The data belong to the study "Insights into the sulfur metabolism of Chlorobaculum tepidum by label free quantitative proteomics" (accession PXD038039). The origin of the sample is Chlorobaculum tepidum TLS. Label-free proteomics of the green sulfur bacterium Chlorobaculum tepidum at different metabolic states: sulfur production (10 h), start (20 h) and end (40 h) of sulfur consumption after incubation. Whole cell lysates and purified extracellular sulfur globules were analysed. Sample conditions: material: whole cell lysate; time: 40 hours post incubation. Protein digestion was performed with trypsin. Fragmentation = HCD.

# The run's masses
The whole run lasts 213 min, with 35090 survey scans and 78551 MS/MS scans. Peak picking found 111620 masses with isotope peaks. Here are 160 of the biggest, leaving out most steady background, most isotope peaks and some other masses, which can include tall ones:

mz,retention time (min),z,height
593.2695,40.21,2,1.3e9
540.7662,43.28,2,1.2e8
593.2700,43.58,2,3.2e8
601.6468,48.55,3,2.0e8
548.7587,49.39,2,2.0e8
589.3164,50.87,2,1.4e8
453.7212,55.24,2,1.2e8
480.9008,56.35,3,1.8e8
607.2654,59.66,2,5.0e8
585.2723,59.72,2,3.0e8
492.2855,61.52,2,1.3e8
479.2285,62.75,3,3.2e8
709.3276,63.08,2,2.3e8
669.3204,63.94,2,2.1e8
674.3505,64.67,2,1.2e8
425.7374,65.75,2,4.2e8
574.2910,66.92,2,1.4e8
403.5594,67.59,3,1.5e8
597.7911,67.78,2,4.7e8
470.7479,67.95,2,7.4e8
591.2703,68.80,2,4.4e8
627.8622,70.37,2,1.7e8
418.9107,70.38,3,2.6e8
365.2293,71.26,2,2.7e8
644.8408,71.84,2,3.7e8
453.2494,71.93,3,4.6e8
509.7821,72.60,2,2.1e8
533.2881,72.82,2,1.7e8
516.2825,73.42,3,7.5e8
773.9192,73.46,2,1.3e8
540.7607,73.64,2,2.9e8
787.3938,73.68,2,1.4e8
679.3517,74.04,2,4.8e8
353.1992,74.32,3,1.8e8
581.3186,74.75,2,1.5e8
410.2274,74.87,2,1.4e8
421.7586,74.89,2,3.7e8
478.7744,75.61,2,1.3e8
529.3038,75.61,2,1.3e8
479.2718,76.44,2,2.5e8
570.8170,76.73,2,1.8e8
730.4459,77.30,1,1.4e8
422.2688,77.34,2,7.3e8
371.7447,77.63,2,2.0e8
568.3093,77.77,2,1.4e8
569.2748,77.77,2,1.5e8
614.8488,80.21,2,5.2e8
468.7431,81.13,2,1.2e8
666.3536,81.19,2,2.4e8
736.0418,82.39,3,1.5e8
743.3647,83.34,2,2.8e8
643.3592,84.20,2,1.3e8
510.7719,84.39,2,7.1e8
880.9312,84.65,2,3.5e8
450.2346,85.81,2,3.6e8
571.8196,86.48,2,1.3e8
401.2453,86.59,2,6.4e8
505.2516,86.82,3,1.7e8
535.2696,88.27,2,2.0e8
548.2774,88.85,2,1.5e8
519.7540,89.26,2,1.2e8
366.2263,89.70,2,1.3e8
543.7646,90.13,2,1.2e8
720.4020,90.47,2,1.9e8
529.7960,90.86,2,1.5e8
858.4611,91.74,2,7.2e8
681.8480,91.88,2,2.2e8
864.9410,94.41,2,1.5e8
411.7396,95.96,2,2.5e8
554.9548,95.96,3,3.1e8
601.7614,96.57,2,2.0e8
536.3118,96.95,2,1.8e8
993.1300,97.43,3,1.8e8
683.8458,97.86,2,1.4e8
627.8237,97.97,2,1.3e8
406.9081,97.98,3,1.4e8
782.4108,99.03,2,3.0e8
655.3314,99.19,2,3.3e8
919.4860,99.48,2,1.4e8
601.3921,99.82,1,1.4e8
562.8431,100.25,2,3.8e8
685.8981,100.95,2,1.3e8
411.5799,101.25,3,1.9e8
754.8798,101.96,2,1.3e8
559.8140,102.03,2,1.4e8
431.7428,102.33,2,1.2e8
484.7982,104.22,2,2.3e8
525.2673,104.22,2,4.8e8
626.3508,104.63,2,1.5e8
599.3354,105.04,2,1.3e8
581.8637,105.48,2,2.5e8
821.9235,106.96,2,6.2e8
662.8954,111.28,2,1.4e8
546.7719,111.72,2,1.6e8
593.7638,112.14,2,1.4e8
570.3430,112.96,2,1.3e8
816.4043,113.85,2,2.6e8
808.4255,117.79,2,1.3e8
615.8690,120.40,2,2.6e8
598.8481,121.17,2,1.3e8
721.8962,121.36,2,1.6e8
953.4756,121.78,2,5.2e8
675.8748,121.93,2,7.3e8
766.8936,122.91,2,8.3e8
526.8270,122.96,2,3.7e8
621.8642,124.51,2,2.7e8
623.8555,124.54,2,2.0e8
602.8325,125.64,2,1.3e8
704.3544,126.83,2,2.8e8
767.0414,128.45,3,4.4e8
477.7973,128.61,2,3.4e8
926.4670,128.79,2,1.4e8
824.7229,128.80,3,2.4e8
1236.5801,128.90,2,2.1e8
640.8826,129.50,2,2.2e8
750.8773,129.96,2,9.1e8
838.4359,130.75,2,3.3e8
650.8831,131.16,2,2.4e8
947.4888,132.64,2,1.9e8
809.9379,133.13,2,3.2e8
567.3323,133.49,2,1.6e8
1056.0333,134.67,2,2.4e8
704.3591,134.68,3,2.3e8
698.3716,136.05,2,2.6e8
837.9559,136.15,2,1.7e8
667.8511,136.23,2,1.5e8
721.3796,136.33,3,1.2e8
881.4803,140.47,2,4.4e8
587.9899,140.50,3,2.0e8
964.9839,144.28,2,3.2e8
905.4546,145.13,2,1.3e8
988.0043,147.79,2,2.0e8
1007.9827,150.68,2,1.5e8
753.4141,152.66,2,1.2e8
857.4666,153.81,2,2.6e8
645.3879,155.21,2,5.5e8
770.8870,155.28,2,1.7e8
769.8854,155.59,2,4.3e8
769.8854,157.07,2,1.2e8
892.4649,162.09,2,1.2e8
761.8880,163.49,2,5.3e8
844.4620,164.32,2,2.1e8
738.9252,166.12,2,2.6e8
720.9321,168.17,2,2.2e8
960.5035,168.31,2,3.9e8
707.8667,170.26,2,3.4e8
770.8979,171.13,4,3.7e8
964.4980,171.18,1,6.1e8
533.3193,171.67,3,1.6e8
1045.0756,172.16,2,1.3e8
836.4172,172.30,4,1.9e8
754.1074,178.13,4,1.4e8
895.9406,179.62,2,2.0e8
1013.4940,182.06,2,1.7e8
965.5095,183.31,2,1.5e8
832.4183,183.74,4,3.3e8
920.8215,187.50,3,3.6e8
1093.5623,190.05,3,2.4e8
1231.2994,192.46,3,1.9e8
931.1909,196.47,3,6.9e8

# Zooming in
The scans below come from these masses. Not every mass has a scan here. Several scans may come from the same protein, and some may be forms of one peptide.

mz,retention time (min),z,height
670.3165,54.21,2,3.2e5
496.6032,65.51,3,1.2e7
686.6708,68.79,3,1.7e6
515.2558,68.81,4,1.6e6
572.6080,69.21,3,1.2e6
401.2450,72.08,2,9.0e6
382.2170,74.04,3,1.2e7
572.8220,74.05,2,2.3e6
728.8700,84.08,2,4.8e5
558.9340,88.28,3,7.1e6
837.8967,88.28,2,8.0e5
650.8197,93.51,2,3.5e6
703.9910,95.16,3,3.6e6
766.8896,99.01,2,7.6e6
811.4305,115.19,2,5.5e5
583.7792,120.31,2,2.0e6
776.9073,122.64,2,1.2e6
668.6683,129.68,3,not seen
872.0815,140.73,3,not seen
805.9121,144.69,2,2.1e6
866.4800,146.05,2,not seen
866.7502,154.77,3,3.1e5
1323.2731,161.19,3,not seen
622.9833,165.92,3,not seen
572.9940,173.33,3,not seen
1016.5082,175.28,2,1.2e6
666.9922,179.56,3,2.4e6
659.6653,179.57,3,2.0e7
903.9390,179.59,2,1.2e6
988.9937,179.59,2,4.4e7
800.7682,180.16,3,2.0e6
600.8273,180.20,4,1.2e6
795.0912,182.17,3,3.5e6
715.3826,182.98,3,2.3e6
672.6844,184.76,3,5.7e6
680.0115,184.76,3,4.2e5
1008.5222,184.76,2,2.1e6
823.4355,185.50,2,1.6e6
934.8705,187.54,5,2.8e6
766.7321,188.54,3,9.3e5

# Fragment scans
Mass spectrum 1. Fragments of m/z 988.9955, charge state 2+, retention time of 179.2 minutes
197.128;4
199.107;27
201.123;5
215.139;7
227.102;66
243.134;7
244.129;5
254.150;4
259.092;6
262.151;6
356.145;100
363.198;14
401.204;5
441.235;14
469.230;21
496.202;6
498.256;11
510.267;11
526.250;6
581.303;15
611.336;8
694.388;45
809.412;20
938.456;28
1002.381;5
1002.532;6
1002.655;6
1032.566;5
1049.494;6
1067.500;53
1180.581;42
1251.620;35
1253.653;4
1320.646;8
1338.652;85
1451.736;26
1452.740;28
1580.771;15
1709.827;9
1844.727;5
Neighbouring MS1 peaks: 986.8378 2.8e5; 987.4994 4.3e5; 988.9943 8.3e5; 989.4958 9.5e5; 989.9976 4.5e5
Match: GLPEEISALEEDLAFTSR
ID confidence: confident, 99%
Protein: C4-type zinc ribbon domain-containing protein (CT1375, Q8KCN8)
What each peak is:
- 199.11: internal-PE-28
- 201.12: internal-IS
- 215.14: internal-EI-28
- 227.10: internal-PE
- 243.13: internal-EI
- 259.09: internal-EE
- 262.15: y2
- 356.15: internal-PEE
- 363.20: y3
- 401.20: internal-EISA
- 469.23: internal-LPEE
- 498.26: a5
- 510.27: y4
- 526.25: b5
- 581.30: y5
- 694.39: y6
- 809.41: y7
- 938.46: y8
- 1049.49: y9-18
- 1067.50: y9
- 1180.58: y10
- 1251.62: y11
- 1320.65: y12-18
- 1338.65: y12
- 1451.74: y13
- 1452.74: y13 M+1
- 1580.77: y14
- 1709.83: y15

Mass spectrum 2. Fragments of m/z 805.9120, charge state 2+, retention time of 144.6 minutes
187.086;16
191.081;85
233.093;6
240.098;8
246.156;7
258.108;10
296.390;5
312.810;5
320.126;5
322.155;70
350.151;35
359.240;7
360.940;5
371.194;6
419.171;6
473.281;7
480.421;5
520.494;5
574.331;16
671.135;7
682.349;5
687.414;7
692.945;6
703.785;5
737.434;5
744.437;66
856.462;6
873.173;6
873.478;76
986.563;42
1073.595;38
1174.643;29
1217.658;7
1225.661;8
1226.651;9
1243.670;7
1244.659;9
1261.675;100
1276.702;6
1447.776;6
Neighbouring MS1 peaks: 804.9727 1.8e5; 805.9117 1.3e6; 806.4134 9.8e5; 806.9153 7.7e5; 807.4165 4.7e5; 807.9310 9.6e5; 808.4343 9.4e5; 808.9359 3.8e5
Match: YWSTSIEGLTNLAR
ID confidence: confident, 99%
Protein: site-specific DNA-methyltransferase (adenine-specific) (CT1729, Q8KBQ5)
What each peak is:
- 246.16: y2
- 322.16: a2
- 350.15: b2
- 359.24: y3
- 419.17: b3-18
- 473.28: y4
- 574.33: y5
- 687.41: y6
- 744.44: y7
- 873.48: y8
- 986.56: y9
- 1073.60: y10
- 1174.64: y11
- 1243.67: y12-18
- 1244.66: y12-17
- 1261.68: y12

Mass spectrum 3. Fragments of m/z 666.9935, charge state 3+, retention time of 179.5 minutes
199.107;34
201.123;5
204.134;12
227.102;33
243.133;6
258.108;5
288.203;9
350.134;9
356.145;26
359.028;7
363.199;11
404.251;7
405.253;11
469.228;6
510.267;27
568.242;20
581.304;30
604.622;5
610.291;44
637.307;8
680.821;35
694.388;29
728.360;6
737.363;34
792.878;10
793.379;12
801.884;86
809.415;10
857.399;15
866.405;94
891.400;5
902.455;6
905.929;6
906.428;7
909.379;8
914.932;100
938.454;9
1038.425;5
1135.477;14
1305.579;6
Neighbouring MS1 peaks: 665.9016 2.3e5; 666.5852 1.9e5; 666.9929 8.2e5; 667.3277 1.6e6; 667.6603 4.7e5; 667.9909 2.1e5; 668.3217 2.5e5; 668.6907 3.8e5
Compared with scan 1, the neutral mass is about 21.98 Da heavier. Shared peaks include scan 1's y3, y4, y5, y6, y7 and y8.
Match: GLPEEISALEEDLAFTSR + a sodium ion in place of a proton (+21.982 Da) (site open)
ID confidence: fairly confident, 90%
Protein: C4-type zinc ribbon domain-containing protein (CT1375, Q8KCN8)
What each peak is:
- 199.11: internal-PE-28
- 201.12: internal-IS
- 227.10: internal-PE
- 243.13: internal-EI
- 356.15: internal-PEE
- 363.20: y3
- 469.23: internal-LPEE
- 510.27: y4
- 581.30: y5
- 610.29: y16^3
- 637.31: y11^2
- 680.82: y12^2
- 694.39: y6
- 728.36: y13-18^2
- 737.36: y13^2
- 792.88: y14-18^2
- 793.38: y14-18^2 M+1
- 801.88: y14^2
- 809.42: y7
- 857.40: y15-18^2
- 866.41: y15^2
- 905.93: y16-18^2
- 906.43: y16-18^2 M+1
- 914.93: y16^2
- 938.45: y8
- 1305.58: b12

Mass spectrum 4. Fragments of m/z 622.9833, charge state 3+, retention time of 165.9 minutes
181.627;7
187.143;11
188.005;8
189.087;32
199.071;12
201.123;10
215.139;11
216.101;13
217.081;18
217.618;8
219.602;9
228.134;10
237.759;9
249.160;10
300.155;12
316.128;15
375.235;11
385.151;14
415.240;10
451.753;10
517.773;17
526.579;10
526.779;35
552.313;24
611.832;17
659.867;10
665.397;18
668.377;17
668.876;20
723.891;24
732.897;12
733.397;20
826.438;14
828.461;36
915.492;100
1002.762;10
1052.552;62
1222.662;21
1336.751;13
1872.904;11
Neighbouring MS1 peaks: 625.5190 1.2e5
Match: DTWELGIHSYLTYLR
ID confidence: confident, 99%
Protein: site-specific DNA-methyltransferase (adenine-specific) (CT1729, Q8KBQ5)
What each peak is:
- 187.14: internal-LT-28
- 189.09: a2
- 199.07: b2-18
- 215.14: internal-LT
- 217.08: b2
- 300.16: internal-ELG
- 316.13: internal-WE
- 385.15: b3-18
- 517.77: y8-18^2
- 526.78: y8^2
- 552.31: y4
- 611.83: y10^2
- 659.87: y11-17^2
- 665.40: y5
- 668.38: y11^2
- 668.88: y11^2 M+1
- 723.89: y12-18^2
- 732.90: y12^2
- 733.40: y12^2 M+1
- 828.46: y6
- 915.49: y7
- 1052.55: y8
- 1222.66: y10

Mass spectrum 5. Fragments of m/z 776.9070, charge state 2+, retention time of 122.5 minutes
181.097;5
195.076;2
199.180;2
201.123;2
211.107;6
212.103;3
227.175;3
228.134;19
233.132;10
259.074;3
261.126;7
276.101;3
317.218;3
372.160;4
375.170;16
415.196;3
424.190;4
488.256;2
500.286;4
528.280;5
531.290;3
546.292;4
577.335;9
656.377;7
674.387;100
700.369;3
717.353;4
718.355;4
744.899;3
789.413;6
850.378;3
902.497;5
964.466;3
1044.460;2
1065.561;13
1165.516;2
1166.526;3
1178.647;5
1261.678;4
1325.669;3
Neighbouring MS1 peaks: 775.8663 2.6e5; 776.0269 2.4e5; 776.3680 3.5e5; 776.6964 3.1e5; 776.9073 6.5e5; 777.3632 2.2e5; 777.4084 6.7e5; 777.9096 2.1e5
Match: VQM[Oxidation]IYIDPPYGIK
ID confidence: confident, 99%
Protein: site-specific DNA-methyltransferase (adenine-specific) (CT1729, Q8KBQ5)
What each peak is:
- 211.11: b2-17
- 228.13: b2
- 233.13: internal-M[Oxidation]I-28
- 261.13: internal-M[Oxidation]I
- 276.10: internal-QM[Oxidation]
- 317.22: y3
- 375.17: b3
- 415.20: internal-PPYG
- 424.19: internal-M[Oxidation]IY
- 488.26: b4
- 528.28: internal-PPYGI
- 577.34: y5
- 674.39: y6
- 789.41: y7
- 902.50: y8
- 1065.56: y9
- 1178.65: y10
- 1261.68: y11-64
- 1325.67: y11
Probably co-isolated: M[Oxidation]PSAVGYQPTLSTEMGELQDR (3+), giving y4 531.29, y6 717.35, b8 850.38, y10 1165.52

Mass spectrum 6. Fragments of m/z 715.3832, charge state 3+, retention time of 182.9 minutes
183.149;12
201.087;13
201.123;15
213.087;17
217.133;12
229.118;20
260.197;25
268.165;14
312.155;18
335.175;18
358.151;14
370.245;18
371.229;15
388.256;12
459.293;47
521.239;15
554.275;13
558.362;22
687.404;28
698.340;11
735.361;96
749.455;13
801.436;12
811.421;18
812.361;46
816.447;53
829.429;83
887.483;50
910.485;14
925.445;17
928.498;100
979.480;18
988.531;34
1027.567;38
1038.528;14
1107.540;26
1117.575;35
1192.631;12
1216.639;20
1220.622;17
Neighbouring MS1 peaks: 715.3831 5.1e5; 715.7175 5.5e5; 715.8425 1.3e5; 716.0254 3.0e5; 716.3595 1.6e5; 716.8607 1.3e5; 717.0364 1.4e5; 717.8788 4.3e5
Match: KEELESIVVETAEEVAQLK
ID confidence: confident, 99%
Protein: C4-type zinc ribbon domain-containing protein (CT1375, Q8KCN8)
What each peak is:
- 201.09: internal-AE
- 201.12: internal-SI
- 229.12: internal-VE
- 260.20: y2
- 370.25: y3-18
- 371.23: y3-17
- 388.26: y3
- 459.29: y4
- 558.36: y5
- 687.40: y6
- 698.34: b6-18
- 801.44: a7
- 811.42: b7-18
- 816.45: y7
- 829.43: b7
- 887.48: y8
- 910.49: b8-18
- 928.50: b8
- 988.53: y9
- 1027.57: b9
- 1117.58: y10
- 1216.64: y11

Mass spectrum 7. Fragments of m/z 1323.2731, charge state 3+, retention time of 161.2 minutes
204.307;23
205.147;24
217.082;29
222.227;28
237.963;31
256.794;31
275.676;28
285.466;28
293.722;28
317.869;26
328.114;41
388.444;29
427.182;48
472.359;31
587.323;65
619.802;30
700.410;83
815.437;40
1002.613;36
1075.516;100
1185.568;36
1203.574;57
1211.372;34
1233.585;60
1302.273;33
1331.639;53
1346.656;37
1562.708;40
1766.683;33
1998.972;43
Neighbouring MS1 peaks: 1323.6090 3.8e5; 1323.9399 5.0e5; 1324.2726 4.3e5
Match: ELIAENRYDEISEEMM[Oxidation]PDDVLQQQMEDLGQQVR
ID confidence: tentative, 45%
Other candidates: ELIAENRYDEISEEM[Oxidation]MPDDVLQQQMEDLGQQVR - tentative, 40%
The site of the modification is ambiguous.
Protein: C4-type zinc ribbon domain-containing protein (CT1375, Q8KCN8)
What each peak is, assuming the first:
- 217.08: internal-SE
- 328.11: internal-PDD
- 427.18: internal-PDDV
- 587.32: y5
- 700.41: y6
- 815.44: y7
- 1075.52: y9
- 1185.57: y10-18
- 1203.57: y10
- 1233.59: b10
- 1331.64: y11
- 1346.66: b11
- 1562.71: b13
- 1998.97: y17

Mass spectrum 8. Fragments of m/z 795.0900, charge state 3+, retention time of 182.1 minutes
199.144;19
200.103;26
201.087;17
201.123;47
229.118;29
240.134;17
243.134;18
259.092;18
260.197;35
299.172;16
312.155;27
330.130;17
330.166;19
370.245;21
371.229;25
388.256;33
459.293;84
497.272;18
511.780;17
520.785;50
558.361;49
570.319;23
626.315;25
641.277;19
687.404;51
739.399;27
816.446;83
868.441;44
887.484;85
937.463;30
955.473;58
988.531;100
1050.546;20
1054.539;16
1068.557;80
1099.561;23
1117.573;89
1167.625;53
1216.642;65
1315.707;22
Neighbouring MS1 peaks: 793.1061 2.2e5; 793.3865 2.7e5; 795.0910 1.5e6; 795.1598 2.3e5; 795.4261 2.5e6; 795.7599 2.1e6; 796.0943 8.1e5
Against scan 6, the neutral mass is about 239.12 Da heavier. The peaks in common include that scan's y4, y5, y6, y7, y8, y9, y10 and y11. Shifted by that mass: scan 6's b7 to 1068.56 (b9 here), b8 to 1167.63 (b10 here).
Match: [Gln->pyro-Glu]-QKKEELESIVVETAEEVAQLK
ID confidence: confident, 99%
Protein: C4-type zinc ribbon domain-containing protein (CT1375, Q8KCN8)
What each peak is:
- 199.14: internal-VV
- 200.10: internal-AQ
- 201.09: internal-AE
- 201.12: internal-SI
- 229.12: internal-VE
- 240.13: b2
- 243.13: internal-EL
- 259.09: internal-EE
- 260.20: y2
- 299.17: internal-VAQ
- 312.16: internal-LES-18
- 330.13: internal-AEE
- 330.17: internal-LES
- 370.25: y3-18
- 371.23: y3-17
- 388.26: y3
- 459.29: y4
- 497.27: b4
- 558.36: y5
- 626.32: b5
- 687.40: y6
- 739.40: b6
- 816.45: y7
- 868.44: b7
- 887.48: y8
- 937.46: b8-18
- 955.47: b8
- 988.53: y9
- 1050.55: b9-18
- 1068.56: b9
- 1099.56: y10-18
- 1117.57: y10
- 1167.63: b10
- 1216.64: y11
- 1315.71: y12

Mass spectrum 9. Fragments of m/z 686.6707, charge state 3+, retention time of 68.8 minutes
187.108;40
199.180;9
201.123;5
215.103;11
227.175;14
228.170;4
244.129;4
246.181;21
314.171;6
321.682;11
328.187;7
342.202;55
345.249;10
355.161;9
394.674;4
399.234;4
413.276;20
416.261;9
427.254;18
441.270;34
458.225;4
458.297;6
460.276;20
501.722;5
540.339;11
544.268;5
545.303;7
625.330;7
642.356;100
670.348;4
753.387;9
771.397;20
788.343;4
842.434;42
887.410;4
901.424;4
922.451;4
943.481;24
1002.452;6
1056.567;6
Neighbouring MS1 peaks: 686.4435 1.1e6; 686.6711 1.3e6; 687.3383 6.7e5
Match: DVKDGKDEDLTAEPEQIR
ID confidence: confident, 99%
Protein: site-specific DNA-methyltransferase (adenine-specific) (CT1729, Q8KBQ5)
What each peak is:
- 187.11: a2
- 215.10: b2
- 228.17: internal-VK
- 244.13: internal-KD
- 321.68: y5^2
- 355.16: internal-PEQ
- 399.23: y3-17
- 416.26: y3
- 458.23: b4
- 501.72: b9^2
- 545.30: y4
- 625.33: b6-18
- 642.36: y5
- 753.39: y6-18
- 771.40: y6
- 842.43: y7
- 887.41: b8
- 922.45: y16^2
- 943.48: y8
- 1056.57: y9

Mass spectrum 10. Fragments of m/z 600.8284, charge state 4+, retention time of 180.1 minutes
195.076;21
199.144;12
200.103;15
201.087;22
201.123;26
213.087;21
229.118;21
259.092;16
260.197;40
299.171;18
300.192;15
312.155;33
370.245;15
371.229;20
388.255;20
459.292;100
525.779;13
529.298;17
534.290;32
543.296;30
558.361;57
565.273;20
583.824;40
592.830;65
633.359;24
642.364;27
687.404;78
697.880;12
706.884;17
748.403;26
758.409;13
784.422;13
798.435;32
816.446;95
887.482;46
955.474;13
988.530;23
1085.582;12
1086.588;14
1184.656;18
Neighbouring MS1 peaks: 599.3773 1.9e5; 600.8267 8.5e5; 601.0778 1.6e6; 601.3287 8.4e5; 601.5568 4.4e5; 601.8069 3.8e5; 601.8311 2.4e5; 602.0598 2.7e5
Relative to scan 8, this peptide measures about 17.04 Da heavier. Recurring here: scan 8's y2, y3, y4, y5, y6, y7, y8 and y9. Shifted by that mass: that scan's b9 to 1085.58, b10 to 1184.66.
Match: QKKEELESIVVETAEEVAQLK
ID confidence: confident, 99%
Protein: C4-type zinc ribbon domain-containing protein (CT1375, Q8KCN8)
What each peak is:
- 199.14: internal-VV
- 200.10: internal-AQ
- 201.09: internal-AE
- 201.12: internal-SI
- 229.12: internal-VE
- 259.09: internal-EE
- 260.20: y2
- 299.17: internal-VAQ
- 300.19: internal-SIV
- 370.25: y3-18
- 371.23: y3-17
- 388.26: y3
- 459.29: y4
- 534.29: b9-18^2
- 543.30: b9^2
- 558.36: y5
- 583.82: b10-18^2
- 592.83: b10^2
- 633.36: b11-18^2
- 642.36: b11^2
- 687.40: y6
- 697.88: b12-18^2
- 706.88: b12^2
- 748.40: b13-18^2
- 798.44: y7-18
- 816.45: y7
- 887.48: y8
- 955.47: b8-17
- 988.53: y9
- 1085.58: b9
- 1086.59: b9 M+1
- 1184.66: b10

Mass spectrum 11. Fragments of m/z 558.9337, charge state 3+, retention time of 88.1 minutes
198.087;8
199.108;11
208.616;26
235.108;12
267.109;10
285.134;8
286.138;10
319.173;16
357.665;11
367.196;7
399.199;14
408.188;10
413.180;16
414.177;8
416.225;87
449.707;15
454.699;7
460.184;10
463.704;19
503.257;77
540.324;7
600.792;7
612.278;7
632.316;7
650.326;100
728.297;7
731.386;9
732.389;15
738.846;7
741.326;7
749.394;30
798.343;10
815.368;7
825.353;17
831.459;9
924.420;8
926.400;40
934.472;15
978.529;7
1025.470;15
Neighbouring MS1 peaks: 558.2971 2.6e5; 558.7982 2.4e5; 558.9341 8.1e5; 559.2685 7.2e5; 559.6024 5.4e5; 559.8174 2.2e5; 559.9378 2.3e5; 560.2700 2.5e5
Match: TPFEHEGQVFSPGSR
ID confidence: confident, 99%
Protein: site-specific DNA-methyltransferase (adenine-specific) (CT1729, Q8KBQ5)
What each peak is:
- 199.11: b2
- 208.62: y4^2
- 235.11: internal-FS
- 267.11: internal-EH
- 319.17: y3
- 399.20: y4-17
- 414.18: internal-FEH
- 416.23: y4
- 454.70: b8-18^2
- 463.70: b8^2
- 503.26: y5
- 600.79: y11^2
- 612.28: b5
- 632.32: y6-18
- 650.33: y6
- 731.39: y7-18
- 738.85: y13^2
- 741.33: b6
- 749.39: y7
- 798.34: b7
- 926.40: b8
- 934.47: y9
- 1025.47: b9

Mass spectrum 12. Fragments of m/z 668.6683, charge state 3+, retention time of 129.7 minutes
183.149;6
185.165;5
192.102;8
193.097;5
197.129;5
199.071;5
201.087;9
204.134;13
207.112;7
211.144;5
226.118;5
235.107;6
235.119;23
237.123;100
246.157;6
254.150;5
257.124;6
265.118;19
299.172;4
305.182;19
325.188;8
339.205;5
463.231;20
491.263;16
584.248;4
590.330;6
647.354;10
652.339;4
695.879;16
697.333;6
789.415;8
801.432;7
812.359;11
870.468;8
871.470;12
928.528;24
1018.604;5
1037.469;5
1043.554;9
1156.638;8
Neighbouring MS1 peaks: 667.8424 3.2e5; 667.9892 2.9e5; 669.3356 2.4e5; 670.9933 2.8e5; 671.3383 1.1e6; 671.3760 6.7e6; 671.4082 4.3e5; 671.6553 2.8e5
Match: TYAYDPHLDPQLVWTGK
ID confidence: confident, 99%
Protein: site-specific DNA-methyltransferase (adenine-specific) (CT1729, Q8KBQ5)
What each peak is:
- 204.13: y2
- 207.11: internal-YA-28
- 226.12: internal-PQ
- 235.11: internal-YA
- 235.12: internal-PH
- 237.12: a2
- 265.12: b2
- 305.18: y3
- 339.21: internal-PQL
- 463.23: internal-DPHL
- 491.26: y4
- 590.33: y5
- 647.35: y11^2
- 695.88: y12^2
- 928.53: y8
- 1043.55: y9
- 1156.64: y10

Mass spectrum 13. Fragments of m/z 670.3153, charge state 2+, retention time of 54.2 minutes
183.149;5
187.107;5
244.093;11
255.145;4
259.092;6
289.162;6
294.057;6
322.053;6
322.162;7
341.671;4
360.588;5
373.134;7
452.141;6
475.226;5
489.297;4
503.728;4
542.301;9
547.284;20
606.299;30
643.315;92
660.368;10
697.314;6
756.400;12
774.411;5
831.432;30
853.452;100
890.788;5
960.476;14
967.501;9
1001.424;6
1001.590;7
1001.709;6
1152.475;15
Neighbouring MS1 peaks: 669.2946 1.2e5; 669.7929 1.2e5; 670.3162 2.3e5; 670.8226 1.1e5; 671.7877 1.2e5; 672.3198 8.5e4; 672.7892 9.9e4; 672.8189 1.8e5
Match: GGEENPLPAGEGGR
ID confidence: confident, 99%
Protein: site-specific DNA-methyltransferase (adenine-specific) (CT1729, Q8KBQ5)
What each peak is:
- 244.09: b3
- 259.09: internal-EE
- 289.16: y3
- 322.16: y7^2
- 373.13: b4
- 475.23: y5
- 643.32: y7
- 697.31: b7
- 756.40: y8
- 853.45: y9
- 967.50: y10

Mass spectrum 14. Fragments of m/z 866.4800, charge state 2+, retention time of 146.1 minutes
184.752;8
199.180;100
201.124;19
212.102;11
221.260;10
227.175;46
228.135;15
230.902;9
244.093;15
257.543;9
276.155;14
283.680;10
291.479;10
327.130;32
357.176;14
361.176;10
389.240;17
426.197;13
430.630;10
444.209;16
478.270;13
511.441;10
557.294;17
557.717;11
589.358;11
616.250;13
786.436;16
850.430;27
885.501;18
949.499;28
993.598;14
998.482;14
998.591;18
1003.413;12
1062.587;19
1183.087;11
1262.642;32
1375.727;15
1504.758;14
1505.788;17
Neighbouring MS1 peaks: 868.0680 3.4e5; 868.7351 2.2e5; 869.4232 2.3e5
Match: LIAGDSLLVM[Oxidation]NSLLEK
ID confidence: confident, 99%
Protein: site-specific DNA-methyltransferase (adenine-specific) (CT1729, Q8KBQ5)
What each peak is:
- 199.18: a2
- 201.12: internal-SL
- 227.18: b2
- 244.09: internal-AGD
- 276.16: y2
- 357.18: internal-IAGD
- 389.24: y3
- 557.29: b6
- 589.36: y5
- 786.44: y7-64
- 850.43: y7
- 885.50: y8-64
- 949.50: y8
- 998.59: y9-64
- 1062.59: y9
- 1505.79: y14

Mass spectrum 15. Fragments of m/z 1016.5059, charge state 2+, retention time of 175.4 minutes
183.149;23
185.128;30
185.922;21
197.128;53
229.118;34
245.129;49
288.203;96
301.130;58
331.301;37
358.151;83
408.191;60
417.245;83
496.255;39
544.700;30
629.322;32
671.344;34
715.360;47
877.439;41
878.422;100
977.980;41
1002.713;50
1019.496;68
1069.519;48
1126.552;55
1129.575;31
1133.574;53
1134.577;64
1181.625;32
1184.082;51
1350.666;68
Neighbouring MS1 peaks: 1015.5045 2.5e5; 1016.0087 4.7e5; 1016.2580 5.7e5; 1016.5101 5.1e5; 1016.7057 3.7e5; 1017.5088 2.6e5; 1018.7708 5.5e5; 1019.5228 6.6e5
Match: no confident match

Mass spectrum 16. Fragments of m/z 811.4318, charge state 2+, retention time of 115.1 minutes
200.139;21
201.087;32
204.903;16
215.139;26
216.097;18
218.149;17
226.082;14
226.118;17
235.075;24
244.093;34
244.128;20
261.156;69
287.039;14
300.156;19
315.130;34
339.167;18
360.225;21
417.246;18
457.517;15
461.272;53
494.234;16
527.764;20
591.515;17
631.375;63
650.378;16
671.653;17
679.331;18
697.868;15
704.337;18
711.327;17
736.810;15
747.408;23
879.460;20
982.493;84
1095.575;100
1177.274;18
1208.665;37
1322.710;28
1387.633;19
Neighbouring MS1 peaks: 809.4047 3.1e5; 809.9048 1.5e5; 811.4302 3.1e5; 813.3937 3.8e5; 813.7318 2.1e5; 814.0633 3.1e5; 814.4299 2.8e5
Match: no reliable match

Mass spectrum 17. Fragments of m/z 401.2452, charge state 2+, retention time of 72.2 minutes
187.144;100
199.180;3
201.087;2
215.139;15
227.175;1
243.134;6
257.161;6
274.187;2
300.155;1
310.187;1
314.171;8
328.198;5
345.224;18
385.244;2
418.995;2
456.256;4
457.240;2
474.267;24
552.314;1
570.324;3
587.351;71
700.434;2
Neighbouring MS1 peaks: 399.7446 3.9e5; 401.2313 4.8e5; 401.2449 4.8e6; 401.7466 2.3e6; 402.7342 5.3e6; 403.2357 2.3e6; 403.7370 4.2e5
Match: TIIEAVR
ID confidence: confident, 99%
Protein: site-specific DNA-methyltransferase (adenine-specific) (CT1729, Q8KBQ5)
What each peak is:
- 187.14: a2
- 199.18: internal-II-28
- 201.09: internal-EA
- 215.14: b2
- 227.18: internal-II
- 243.13: internal-IE
- 257.16: y2-17
- 274.19: y2
- 300.16: internal-EAV
- 314.17: internal-IEA
- 328.20: y3-17
- 345.22: y3
- 456.26: y4-18
- 457.24: y4-17
- 474.27: y4
- 570.32: y5-17
- 587.35: y5
- 700.43: y6

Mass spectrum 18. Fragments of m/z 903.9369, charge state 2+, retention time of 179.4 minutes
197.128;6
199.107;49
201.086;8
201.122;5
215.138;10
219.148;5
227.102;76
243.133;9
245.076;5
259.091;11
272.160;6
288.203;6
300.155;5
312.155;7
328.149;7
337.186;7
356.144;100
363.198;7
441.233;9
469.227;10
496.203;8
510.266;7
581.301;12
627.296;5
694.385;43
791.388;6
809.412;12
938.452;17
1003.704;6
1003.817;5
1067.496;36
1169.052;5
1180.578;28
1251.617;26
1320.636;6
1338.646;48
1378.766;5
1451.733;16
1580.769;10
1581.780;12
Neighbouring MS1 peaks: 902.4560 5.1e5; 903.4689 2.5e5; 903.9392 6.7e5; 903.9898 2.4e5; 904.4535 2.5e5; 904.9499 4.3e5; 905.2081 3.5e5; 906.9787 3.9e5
Relative to scan 1, this peptide measures about 170.12 Da lighter. The two peak together, so the shorter may have broken off the longer in the ion source. Recurring here: scan 1's y7, y8, y9, y10, y11, y12, y13 and y14.
Match: PEEISALEEDLAFTSR
ID confidence: confident, 99%
Protein: C4-type zinc ribbon domain-containing protein (CT1375, Q8KCN8)
What each peak is:
- 199.11: a2
- 201.12: internal-IS
- 215.14: internal-EI-28
- 227.10: b2
- 243.13: internal-EI
- 245.08: internal-ED
- 259.09: internal-EE
- 272.16: internal-ISA
- 300.16: internal-DLA
- 328.15: a3
- 356.14: b3
- 363.20: y3
- 441.23: a4
- 469.23: b4
- 510.27: y4
- 581.30: y5
- 627.30: b6
- 694.39: y6
- 809.41: y7
- 938.45: y8
- 1067.50: y9
- 1180.58: y10
- 1251.62: y11
- 1320.64: y12-18
- 1338.65: y12
- 1451.73: y13
- 1580.77: y14
- 1581.78: y14 M+1

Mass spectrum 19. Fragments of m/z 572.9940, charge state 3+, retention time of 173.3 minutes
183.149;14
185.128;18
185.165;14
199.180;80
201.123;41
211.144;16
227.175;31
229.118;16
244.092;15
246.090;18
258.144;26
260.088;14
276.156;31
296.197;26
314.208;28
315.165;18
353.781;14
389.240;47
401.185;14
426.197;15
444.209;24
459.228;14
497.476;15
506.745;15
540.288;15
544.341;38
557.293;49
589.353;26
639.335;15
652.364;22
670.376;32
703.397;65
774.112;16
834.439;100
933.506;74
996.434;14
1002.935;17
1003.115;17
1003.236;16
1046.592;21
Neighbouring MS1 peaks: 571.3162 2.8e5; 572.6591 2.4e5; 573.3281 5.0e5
Match: LIAGDSLLVMNSLLEK selected as M+1
ID confidence: confident, 99%
Protein: site-specific DNA-methyltransferase (adenine-specific) (CT1729, Q8KBQ5)
What each peak is:
- 185.13: internal-IA
- 199.18: a2
- 201.12: internal-SL
- 227.18: b2
- 244.09: internal-AGD
- 246.09: internal-MN
- 258.14: y2-18
- 260.09: internal-GDS
- 276.16: y2
- 296.20: internal-SLL-18
- 314.21: internal-SLL
- 315.17: internal-NSL
- 389.24: y3
- 557.29: b6
- 589.35: y5
- 652.36: b7-18
- 670.38: b7
- 703.40: y6
- 834.44: y7
- 933.51: y8
- 1046.59: y9

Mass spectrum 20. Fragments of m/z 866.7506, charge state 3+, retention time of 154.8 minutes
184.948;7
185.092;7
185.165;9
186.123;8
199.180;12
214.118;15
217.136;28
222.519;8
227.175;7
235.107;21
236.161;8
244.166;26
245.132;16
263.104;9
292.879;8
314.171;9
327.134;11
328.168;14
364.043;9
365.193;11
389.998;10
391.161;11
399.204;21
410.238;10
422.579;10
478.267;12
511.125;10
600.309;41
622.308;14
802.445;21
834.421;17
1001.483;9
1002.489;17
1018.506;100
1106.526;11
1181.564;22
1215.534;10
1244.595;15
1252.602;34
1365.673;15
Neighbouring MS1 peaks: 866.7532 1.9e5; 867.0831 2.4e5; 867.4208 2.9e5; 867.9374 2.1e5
Match: LMTAVFDYYELAYPSPHPSPSGR
ID confidence: fairly confident, 90%
Protein: site-specific DNA-methyltransferase (adenine-specific) (CT1729, Q8KBQ5)
What each peak is:
- 185.09: internal-PS
- 217.14: a2
- 235.11: internal-AY
- 245.13: b2
- 263.10: internal-FD
- 314.17: internal-ELA
- 327.13: internal-YY
- 328.17: b3-18
- 399.20: b4-18
- 600.31: y6
- 834.42: y8
- 1001.48: y10-17
- 1018.51: y10
- 1181.56: y11
- 1215.53: b10-18
- 1252.60: y12

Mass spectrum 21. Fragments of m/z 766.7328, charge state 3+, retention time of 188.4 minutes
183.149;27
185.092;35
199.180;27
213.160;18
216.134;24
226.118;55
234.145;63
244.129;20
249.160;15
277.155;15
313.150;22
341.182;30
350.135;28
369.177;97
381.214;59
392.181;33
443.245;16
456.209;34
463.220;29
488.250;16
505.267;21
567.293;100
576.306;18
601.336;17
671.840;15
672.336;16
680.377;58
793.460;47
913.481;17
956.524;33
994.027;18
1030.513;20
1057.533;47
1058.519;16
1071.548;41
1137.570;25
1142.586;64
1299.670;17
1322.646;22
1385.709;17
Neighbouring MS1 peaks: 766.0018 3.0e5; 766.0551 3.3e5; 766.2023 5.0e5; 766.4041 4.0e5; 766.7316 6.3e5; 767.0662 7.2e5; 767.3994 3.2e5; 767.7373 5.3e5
Match: SPQPDKFLSGVADYLIWFSK
ID confidence: confident, 99%
Protein: site-specific DNA-methyltransferase (adenine-specific) (CT1729, Q8KBQ5)
What each peak is:
- 185.09: b2
- 216.13: y2-18
- 226.12: internal-PQ
- 234.15: y2
- 244.13: internal-DK
- 249.16: internal-YL-28
- 277.16: internal-YL
- 313.15: b3
- 341.18: internal-PDK
- 350.14: internal-ADY
- 381.21: y3
- 392.18: internal-DYL
- 463.22: internal-ADYL
- 488.25: internal-PDKF
- 505.27: internal-DYLI
- 567.29: y4
- 601.34: internal-PDKFL
- 671.84: b13^2
- 672.34: b13^2 M+1
- 680.38: y5
- 793.46: y6
- 913.48: b8
- 956.52: y7
- 1057.53: b10
- 1071.55: y8
- 1142.59: y9
- 1385.71: y12

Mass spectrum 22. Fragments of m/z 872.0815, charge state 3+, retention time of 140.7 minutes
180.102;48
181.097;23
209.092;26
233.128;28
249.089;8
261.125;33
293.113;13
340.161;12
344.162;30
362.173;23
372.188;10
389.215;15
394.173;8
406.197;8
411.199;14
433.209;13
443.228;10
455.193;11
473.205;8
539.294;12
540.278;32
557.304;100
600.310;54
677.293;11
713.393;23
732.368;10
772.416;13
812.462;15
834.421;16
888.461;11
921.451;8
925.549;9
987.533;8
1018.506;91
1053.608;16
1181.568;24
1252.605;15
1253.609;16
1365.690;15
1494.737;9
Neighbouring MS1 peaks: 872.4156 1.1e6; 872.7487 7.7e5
Relative to scan 20, this peptide measures about 15.99 Da heavier. Recurring here: scan 20's y6, y8, y10, y11 and y12. Moved by the same mass: that scan's b2 to 261.13.
Match: LM[Oxidation]TAVFDYYELAYPSPHPSPSGR
ID confidence: confident, 99%
Protein: site-specific DNA-methyltransferase (adenine-specific) (CT1729, Q8KBQ5)
What each peak is:
- 249.09: internal-M[Oxidation]T
- 261.13: b2
- 293.11: internal-YE
- 344.16: b3-18
- 362.17: b3
- 406.20: internal-YEL
- 433.21: b4
- 600.31: y6
- 834.42: y8
- 921.45: y9
- 1018.51: y10
- 1181.57: y11
- 1252.61: y12
- 1253.61: y12 M+1
- 1365.69: y13
- 1494.74: y14

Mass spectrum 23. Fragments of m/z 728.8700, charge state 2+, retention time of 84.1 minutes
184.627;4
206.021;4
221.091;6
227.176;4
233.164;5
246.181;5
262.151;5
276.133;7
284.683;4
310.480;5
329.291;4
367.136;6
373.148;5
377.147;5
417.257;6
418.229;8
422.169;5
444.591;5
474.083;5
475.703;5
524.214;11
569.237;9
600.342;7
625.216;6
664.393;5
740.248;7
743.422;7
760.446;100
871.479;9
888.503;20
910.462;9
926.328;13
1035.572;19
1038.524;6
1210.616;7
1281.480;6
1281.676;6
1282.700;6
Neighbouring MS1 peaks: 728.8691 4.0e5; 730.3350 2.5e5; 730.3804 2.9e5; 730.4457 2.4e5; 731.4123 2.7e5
Match: YGSNFQPFVNKR
ID confidence: fairly confident, 90%
Protein: site-specific DNA-methyltransferase (adenine-specific) (CT1729, Q8KBQ5)
What each peak is:
- 221.09: b2
- 276.13: internal-FQ
- 417.26: y3
- 422.17: b4
- 569.24: b5
- 743.42: y6-17
- 760.45: y6
- 871.48: y7-17
- 888.50: y7
- 1035.57: y8

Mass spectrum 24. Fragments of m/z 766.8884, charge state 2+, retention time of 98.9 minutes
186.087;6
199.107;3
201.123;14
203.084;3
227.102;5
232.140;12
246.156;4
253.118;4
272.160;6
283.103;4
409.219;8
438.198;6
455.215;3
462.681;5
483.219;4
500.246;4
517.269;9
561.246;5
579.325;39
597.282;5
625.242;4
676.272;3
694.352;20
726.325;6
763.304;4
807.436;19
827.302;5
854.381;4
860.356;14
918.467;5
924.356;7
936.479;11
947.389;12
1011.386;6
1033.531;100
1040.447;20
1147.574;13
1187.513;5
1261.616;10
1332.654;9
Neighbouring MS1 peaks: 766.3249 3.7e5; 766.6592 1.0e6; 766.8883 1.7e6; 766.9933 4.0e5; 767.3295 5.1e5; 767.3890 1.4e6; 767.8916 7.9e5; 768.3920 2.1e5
Match: SIANNPEIDGIYAR
ID confidence: confident, 99%
Protein: site-specific DNA-methyltransferase (adenine-specific) (CT1729, Q8KBQ5)
What each peak is:
- 186.09: internal-AN
- 199.11: internal-PE-28
- 201.12: b2
- 227.10: internal-PE
- 246.16: y2
- 272.16: b3
- 409.22: y3
- 455.22: internal-PEID
- 483.22: b5-17
- 500.25: b5
- 517.27: y9^2
- 579.33: y5
- 694.35: y6
- 807.44: y7
- 918.47: y8-18
- 936.48: y8
- 1033.53: y9
- 1147.57: y10
- 1261.62: y11
- 1332.65: y12
Probably co-isolated: MAVSHAEAGADFVSPSDM[Oxidation]MDGR (3+), giving b2 203.08, y2 232.14, b6 597.28, y5 625.24, b7 726.33, y7 827.30, b9 854.38, y8 924.36, y9 1011.39, b11 1040.45, b12 1187.51

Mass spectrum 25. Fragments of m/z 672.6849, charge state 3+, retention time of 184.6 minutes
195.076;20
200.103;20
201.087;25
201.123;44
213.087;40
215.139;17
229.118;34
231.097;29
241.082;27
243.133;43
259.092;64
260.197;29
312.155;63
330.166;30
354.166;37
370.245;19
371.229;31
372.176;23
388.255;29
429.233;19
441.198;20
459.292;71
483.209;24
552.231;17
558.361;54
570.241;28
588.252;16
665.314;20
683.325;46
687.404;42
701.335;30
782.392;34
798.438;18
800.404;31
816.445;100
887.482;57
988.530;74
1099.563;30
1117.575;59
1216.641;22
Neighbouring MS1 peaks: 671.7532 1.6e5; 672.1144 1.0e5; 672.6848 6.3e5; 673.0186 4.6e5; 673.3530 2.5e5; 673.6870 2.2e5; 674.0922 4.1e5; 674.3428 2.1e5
Compared with scan 6, this peptide measures about 128.09 Da lighter. Recurring here: that scan's y4, y5, y6, y7, y8, y9, y10 and y11. Moved by the same mass: scan 6's b7 to 701.34 (b6 here), b8 to 800.40 (b7 here).
Match: EELESIVVETAEEVAQLK
ID confidence: confident, 99%
Protein: C4-type zinc ribbon domain-containing protein (CT1375, Q8KCN8)
What each peak is:
- 200.10: internal-AQ
- 201.09: internal-AE
- 201.12: internal-SI
- 215.14: internal-EL-28
- 229.12: internal-VE
- 231.10: a2
- 241.08: b2-18
- 243.13: internal-EL
- 259.09: b2
- 260.20: y2
- 312.16: internal-LES-18
- 330.17: internal-LES
- 354.17: b3-18
- 370.25: y3-18
- 371.23: y3-17
- 372.18: b3
- 388.26: y3
- 429.23: internal-ESIV
- 459.29: y4
- 483.21: b4-18
- 558.36: y5
- 570.24: b5-18
- 588.25: b5
- 683.33: b6-18
- 687.40: y6
- 701.34: b6
- 782.39: b7-18
- 798.44: y7-18
- 800.40: b7
- 816.45: y7
- 887.48: y8
- 988.53: y9
- 1099.56: y10-18
- 1117.58: y10
- 1216.64: y11

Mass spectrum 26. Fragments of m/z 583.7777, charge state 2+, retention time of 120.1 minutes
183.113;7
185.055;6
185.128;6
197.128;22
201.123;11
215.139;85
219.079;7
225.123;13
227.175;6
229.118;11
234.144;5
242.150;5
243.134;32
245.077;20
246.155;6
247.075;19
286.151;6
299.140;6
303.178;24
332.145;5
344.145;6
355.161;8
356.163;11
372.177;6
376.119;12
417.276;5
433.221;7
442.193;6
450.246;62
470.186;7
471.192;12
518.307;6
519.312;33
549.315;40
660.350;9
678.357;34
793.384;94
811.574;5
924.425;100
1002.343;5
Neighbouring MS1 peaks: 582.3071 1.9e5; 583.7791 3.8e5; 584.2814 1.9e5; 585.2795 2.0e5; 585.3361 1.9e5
Match: ELMDEVFGAR
ID confidence: confident, 99%
Protein: site-specific DNA-methyltransferase (adenine-specific) (CT1729, Q8KBQ5)
What each peak is:
- 201.12: internal-EV-28
- 215.14: a2
- 219.08: internal-MD-28
- 225.12: b2-18
- 229.12: internal-EV
- 243.13: b2
- 245.08: internal-DE
- 246.16: y2
- 247.08: internal-MD
- 286.15: y3-17
- 303.18: y3
- 344.15: internal-DEV
- 356.16: b3-18
- 376.12: internal-MDE
- 433.22: y4-17
- 450.25: y4
- 471.19: b4-18
- 549.32: y5
- 660.35: y6-18
- 678.36: y6
- 793.38: y7
- 924.43: y8

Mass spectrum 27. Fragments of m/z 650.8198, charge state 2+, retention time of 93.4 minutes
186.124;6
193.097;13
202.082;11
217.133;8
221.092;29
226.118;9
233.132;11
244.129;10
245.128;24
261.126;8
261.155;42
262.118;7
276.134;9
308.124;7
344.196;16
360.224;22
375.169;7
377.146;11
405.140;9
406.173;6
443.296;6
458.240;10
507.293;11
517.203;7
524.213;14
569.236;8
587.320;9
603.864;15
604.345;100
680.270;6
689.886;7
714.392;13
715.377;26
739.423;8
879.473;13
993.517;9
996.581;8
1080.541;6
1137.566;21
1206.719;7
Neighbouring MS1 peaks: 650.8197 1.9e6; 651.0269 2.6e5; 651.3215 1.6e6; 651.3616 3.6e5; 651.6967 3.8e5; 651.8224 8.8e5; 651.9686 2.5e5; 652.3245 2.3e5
Against scan 23, the neutral mass is about 156.10 Da lighter. Recurring here: that scan's b2 and b5. Shifted by that mass: scan 23's y3 to 261.16 (y2 here), y6 to 604.35 (y5 here), y8 to 879.47 (y7 here).
Match: YGSNFQPFVNK
ID confidence: confident, 99%
Protein: site-specific DNA-methyltransferase (adenine-specific) (CT1729, Q8KBQ5)
What each peak is:
- 193.10: a2
- 202.08: internal-SN
- 217.13: internal-PF-28
- 221.09: b2
- 226.12: internal-QP
- 244.13: y2-17
- 245.13: internal-PF
- 261.16: y2
- 262.12: internal-NF
- 276.13: internal-FQ
- 308.12: b3
- 344.20: internal-PFV
- 360.22: y3
- 405.14: b4-17
- 406.17: internal-GSNF
- 458.24: internal-PFVN
- 507.29: y4
- 569.24: b5
- 587.32: y5-17
- 604.35: y5
- 680.27: b6-17
- 715.38: y6-17
- 879.47: y7
- 993.52: y8
- 1080.54: y9
- 1137.57: y10

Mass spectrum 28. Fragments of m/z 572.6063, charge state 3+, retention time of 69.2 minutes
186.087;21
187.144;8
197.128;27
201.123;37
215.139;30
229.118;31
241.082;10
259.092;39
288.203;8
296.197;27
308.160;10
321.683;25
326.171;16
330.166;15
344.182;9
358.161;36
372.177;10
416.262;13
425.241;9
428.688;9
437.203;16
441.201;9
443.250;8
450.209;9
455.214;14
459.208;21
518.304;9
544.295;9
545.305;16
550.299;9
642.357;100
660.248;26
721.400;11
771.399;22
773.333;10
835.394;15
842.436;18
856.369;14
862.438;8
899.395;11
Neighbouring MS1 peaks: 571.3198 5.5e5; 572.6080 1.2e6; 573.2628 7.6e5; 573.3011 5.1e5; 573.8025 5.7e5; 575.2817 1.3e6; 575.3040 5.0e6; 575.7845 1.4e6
Relative to scan 9, this peptide measures about 342.19 Da lighter. Shared peaks include scan 9's y3, y4, y5, y5^2, y6 and y7.
Match: DGKDEDLTAEPEQIR
ID confidence: confident, 99%
Protein: site-specific DNA-methyltransferase (adenine-specific) (CT1729, Q8KBQ5)
What each peak is:
- 288.20: y2
- 321.68: y5^2
- 330.17: internal-DLT
- 358.16: internal-EDL
- 416.26: y3
- 428.69: b8-18^2
- 459.21: internal-EDLT
- 545.31: y4
- 642.36: y5
- 660.25: b6
- 771.40: y6
- 773.33: b7
- 842.44: y7
- 856.37: b8-18

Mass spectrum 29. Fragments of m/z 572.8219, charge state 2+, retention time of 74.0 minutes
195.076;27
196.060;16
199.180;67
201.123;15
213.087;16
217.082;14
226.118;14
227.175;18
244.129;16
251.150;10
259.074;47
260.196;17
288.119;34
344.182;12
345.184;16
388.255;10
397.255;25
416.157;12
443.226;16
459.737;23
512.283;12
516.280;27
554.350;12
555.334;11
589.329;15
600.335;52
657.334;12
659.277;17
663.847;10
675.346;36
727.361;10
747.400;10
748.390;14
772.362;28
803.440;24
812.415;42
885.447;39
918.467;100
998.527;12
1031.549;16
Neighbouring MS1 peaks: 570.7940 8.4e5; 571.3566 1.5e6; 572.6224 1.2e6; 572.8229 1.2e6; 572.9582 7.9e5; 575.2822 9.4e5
Match: LLDKYDHLK
ID confidence: confident, 99%
Protein: C4-type zinc ribbon domain-containing protein (CT1375, Q8KCN8)
What each peak is:
- 199.18: a2
- 227.18: b2
- 244.13: internal-DK
- 251.15: internal-HL
- 260.20: y2
- 397.26: y3
- 416.16: internal-YDH
- 443.23: b7^2
- 459.74: y7^2
- 512.28: y4
- 516.28: y8^2
- 657.33: y5-18
- 675.35: y5
- 748.39: b6
- 803.44: y6
- 885.45: b7
- 918.47: y7
- 998.53: b8
- 1031.55: y8

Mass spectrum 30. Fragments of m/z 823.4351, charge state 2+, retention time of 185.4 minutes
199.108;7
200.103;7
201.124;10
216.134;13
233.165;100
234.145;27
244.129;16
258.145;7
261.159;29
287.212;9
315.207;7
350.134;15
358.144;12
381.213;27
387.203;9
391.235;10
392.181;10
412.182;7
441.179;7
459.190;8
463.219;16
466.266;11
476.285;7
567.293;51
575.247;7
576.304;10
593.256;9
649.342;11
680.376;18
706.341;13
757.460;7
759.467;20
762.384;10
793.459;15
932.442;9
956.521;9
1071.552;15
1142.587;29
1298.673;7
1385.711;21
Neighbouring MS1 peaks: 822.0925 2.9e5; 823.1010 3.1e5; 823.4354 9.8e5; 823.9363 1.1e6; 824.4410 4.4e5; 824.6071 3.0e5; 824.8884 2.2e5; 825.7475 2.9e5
Relative to scan 21, this peptide measures about 652.32 Da lighter. Recurring here: scan 21's y3, y4, y5, y6, y7, y8, y9 and y12. Shifted by that mass: scan 21's b8 to 261.16 (b2 here).
Match: FLSGVADYLIWFSK
ID confidence: confident, 99%
Protein: site-specific DNA-methyltransferase (adenine-specific) (CT1729, Q8KBQ5)
What each peak is:
- 201.12: internal-LS
- 216.13: y2-18
- 233.17: a2
- 234.15: y2
- 244.13: internal-SGV
- 258.15: internal-LSG
- 261.16: b2
- 350.13: internal-ADY
- 381.21: y3
- 387.20: b4-18
- 392.18: internal-DYL
- 463.22: internal-ADYL
- 567.29: y4
- 680.38: y5
- 793.46: y6
- 956.52: y7
- 1071.55: y8
- 1142.59: y9
- 1298.67: y11
- 1385.71: y12

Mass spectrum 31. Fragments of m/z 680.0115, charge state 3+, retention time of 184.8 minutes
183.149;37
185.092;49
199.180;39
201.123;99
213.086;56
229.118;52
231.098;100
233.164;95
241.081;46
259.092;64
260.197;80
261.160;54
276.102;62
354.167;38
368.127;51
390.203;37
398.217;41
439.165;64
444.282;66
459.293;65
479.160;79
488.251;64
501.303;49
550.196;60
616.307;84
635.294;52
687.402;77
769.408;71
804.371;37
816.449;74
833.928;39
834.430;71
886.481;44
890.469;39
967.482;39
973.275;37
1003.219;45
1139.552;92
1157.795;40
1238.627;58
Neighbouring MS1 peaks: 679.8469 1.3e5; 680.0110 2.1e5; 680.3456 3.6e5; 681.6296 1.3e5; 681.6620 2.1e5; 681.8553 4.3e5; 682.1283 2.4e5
Relative to scan 25, the neutral mass is about 21.98 Da heavier. Recurring here: scan 25's b2, y2, y4, y6 and y7. Shifted by that mass: that scan's y10 to 1139.55, y11 to 1238.63.
Match: EELESIVVETAEEVAQLK, carrying a sodium ion in place of a proton (+21.982 Da) at an undetermined site
ID confidence: fairly confident, 90%
Protein: C4-type zinc ribbon domain-containing protein (CT1375, Q8KCN8)
What each peak is:
- 231.10: a2
- 241.08: b2-18
- 259.09: b2
- 260.20: y2
- 354.17: b3-18
- 459.29: y4
- 687.40: y6
- 769.41: y14^2
- 816.45: y7
- 833.93: y15^2
- 834.43: y15^2 M+1
- 890.47: y16^2
- 1139.55: y10
- 1238.63: y11

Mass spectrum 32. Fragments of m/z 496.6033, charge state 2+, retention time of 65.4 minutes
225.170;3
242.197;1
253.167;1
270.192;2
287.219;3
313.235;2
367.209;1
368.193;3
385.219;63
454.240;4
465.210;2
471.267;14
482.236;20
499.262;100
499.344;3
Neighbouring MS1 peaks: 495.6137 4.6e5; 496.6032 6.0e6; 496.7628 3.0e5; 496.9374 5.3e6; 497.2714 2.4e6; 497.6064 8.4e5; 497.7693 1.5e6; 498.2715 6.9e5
Match: no peptide assigned

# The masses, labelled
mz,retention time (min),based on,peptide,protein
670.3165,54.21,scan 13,GGEENPLPAGEGGR,site-specific DNA-methyltransferase (adenine-specific) (Q8KBQ5)
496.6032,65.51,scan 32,unknown,-
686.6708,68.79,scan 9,DVKDGKDEDLTAEPEQIR,site-specific DNA-methyltransferase (adenine-specific) (Q8KBQ5)
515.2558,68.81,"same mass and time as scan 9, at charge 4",DVKDGKDEDLTAEPEQIR,site-specific DNA-methyltransferase (adenine-specific) (Q8KBQ5)
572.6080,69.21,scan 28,DGKDEDLTAEPEQIR,site-specific DNA-methyltransferase (adenine-specific) (Q8KBQ5)
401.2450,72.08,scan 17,TIIEAVR,site-specific DNA-methyltransferase (adenine-specific) (Q8KBQ5)
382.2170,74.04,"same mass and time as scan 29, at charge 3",LLDKYDHLK,C4-type zinc ribbon domain-containing protein (Q8KCN8)
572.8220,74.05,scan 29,LLDKYDHLK,C4-type zinc ribbon domain-containing protein (Q8KCN8)
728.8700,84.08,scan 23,YGSNFQPFVNKR,site-specific DNA-methyltransferase (adenine-specific) (Q8KBQ5)
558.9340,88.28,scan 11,TPFEHEGQVFSPGSR,site-specific DNA-methyltransferase (adenine-specific) (Q8KBQ5)
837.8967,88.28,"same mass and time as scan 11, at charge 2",TPFEHEGQVFSPGSR,site-specific DNA-methyltransferase (adenine-specific) (Q8KBQ5)
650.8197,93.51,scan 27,YGSNFQPFVNK,site-specific DNA-methyltransferase (adenine-specific) (Q8KBQ5)
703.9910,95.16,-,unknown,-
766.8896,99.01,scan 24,SIANNPEIDGIYAR,site-specific DNA-methyltransferase (adenine-specific) (Q8KBQ5)
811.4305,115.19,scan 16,unknown,-
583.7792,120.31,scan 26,ELMDEVFGAR,site-specific DNA-methyltransferase (adenine-specific) (Q8KBQ5)
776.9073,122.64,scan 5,VQM[Oxidation]IYIDPPYGIK,site-specific DNA-methyltransferase (adenine-specific) (Q8KBQ5)
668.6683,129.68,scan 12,TYAYDPHLDPQLVWTGK,site-specific DNA-methyltransferase (adenine-specific) (Q8KBQ5)
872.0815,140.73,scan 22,LM[Oxidation]TAVFDYYELAYPSPHPSPSGR,site-specific DNA-methyltransferase (adenine-specific) (Q8KBQ5)
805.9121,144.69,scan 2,YWSTSIEGLTNLAR,site-specific DNA-methyltransferase (adenine-specific) (Q8KBQ5)
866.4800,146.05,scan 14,LIAGDSLLVM[Oxidation]NSLLEK,site-specific DNA-methyltransferase (adenine-specific) (Q8KBQ5)
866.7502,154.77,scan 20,LMTAVFDYYELAYPSPHPSPSGR,site-specific DNA-methyltransferase (adenine-specific) (Q8KBQ5)
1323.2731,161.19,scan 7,ELIAENRYDEISEEMM[Oxidation]PDDVLQQQMEDLGQQVR (site uncertain),C4-type zinc ribbon domain-containing protein (Q8KCN8)
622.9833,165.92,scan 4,DTWELGIHSYLTYLR,site-specific DNA-methyltransferase (adenine-specific) (Q8KBQ5)
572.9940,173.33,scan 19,LIAGDSLLVMNSLLEK selected as M+1,site-specific DNA-methyltransferase (adenine-specific) (Q8KBQ5)
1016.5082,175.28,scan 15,unknown,-
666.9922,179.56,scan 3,"GLPEEISALEEDLAFTSR, carrying a sodium ion in place of a proton (+21.982 Da) at an undetermined site",C4-type zinc ribbon domain-containing protein (Q8KCN8)
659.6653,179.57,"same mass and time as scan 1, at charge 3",GLPEEISALEEDLAFTSR,C4-type zinc ribbon domain-containing protein (Q8KCN8)
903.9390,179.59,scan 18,PEEISALEEDLAFTSR,C4-type zinc ribbon domain-containing protein (Q8KCN8)
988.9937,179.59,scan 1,GLPEEISALEEDLAFTSR,C4-type zinc ribbon domain-containing protein (Q8KCN8)
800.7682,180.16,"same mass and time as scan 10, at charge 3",QKKEELESIVVETAEEVAQLK,C4-type zinc ribbon domain-containing protein (Q8KCN8)
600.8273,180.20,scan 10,QKKEELESIVVETAEEVAQLK,C4-type zinc ribbon domain-containing protein (Q8KCN8)
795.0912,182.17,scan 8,[Gln->pyro-Glu]-QKKEELESIVVETAEEVAQLK,C4-type zinc ribbon domain-containing protein (Q8KCN8)
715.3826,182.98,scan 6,KEELESIVVETAEEVAQLK,C4-type zinc ribbon domain-containing protein (Q8KCN8)
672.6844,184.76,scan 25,EELESIVVETAEEVAQLK,C4-type zinc ribbon domain-containing protein (Q8KCN8)
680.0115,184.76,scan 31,"EELESIVVETAEEVAQLK and a sodium ion in place of a proton (+21.982 Da), position not fixed by the fragments",C4-type zinc ribbon domain-containing protein (Q8KCN8)
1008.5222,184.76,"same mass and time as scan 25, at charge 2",EELESIVVETAEEVAQLK,C4-type zinc ribbon domain-containing protein (Q8KCN8)
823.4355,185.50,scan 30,FLSGVADYLIWFSK,site-specific DNA-methyltransferase (adenine-specific) (Q8KBQ5)
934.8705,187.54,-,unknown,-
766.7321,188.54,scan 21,SPQPDKFLSGVADYLIWFSK,site-specific DNA-methyltransferase (adenine-specific) (Q8KBQ5)

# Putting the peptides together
- Scans 1, 3, 6, 7, 8, 10, 18, 25, 29 and 31: 7 peptides of C4-type zinc ribbon domain-containing protein (CT1375, Q8KCN8). These scans cover residues 11-28, 114-167 and 184-192 of its 253 residues.
- Scans 2, 4, 5, 9, 11, 12, 13, 14, 17, 19, 20, 21, 22, 23, 24, 26, 27, 28 and 30: 17 peptides of site-specific DNA-methyltransferase (adenine-specific) (CT1729, Q8KBQ5). These scans cover residues 47-63, 86-92, 142-157, 164-206, 210-224, 254-263, 275-294, 331-359, 463-499 and 524-537 of its 1122 residues.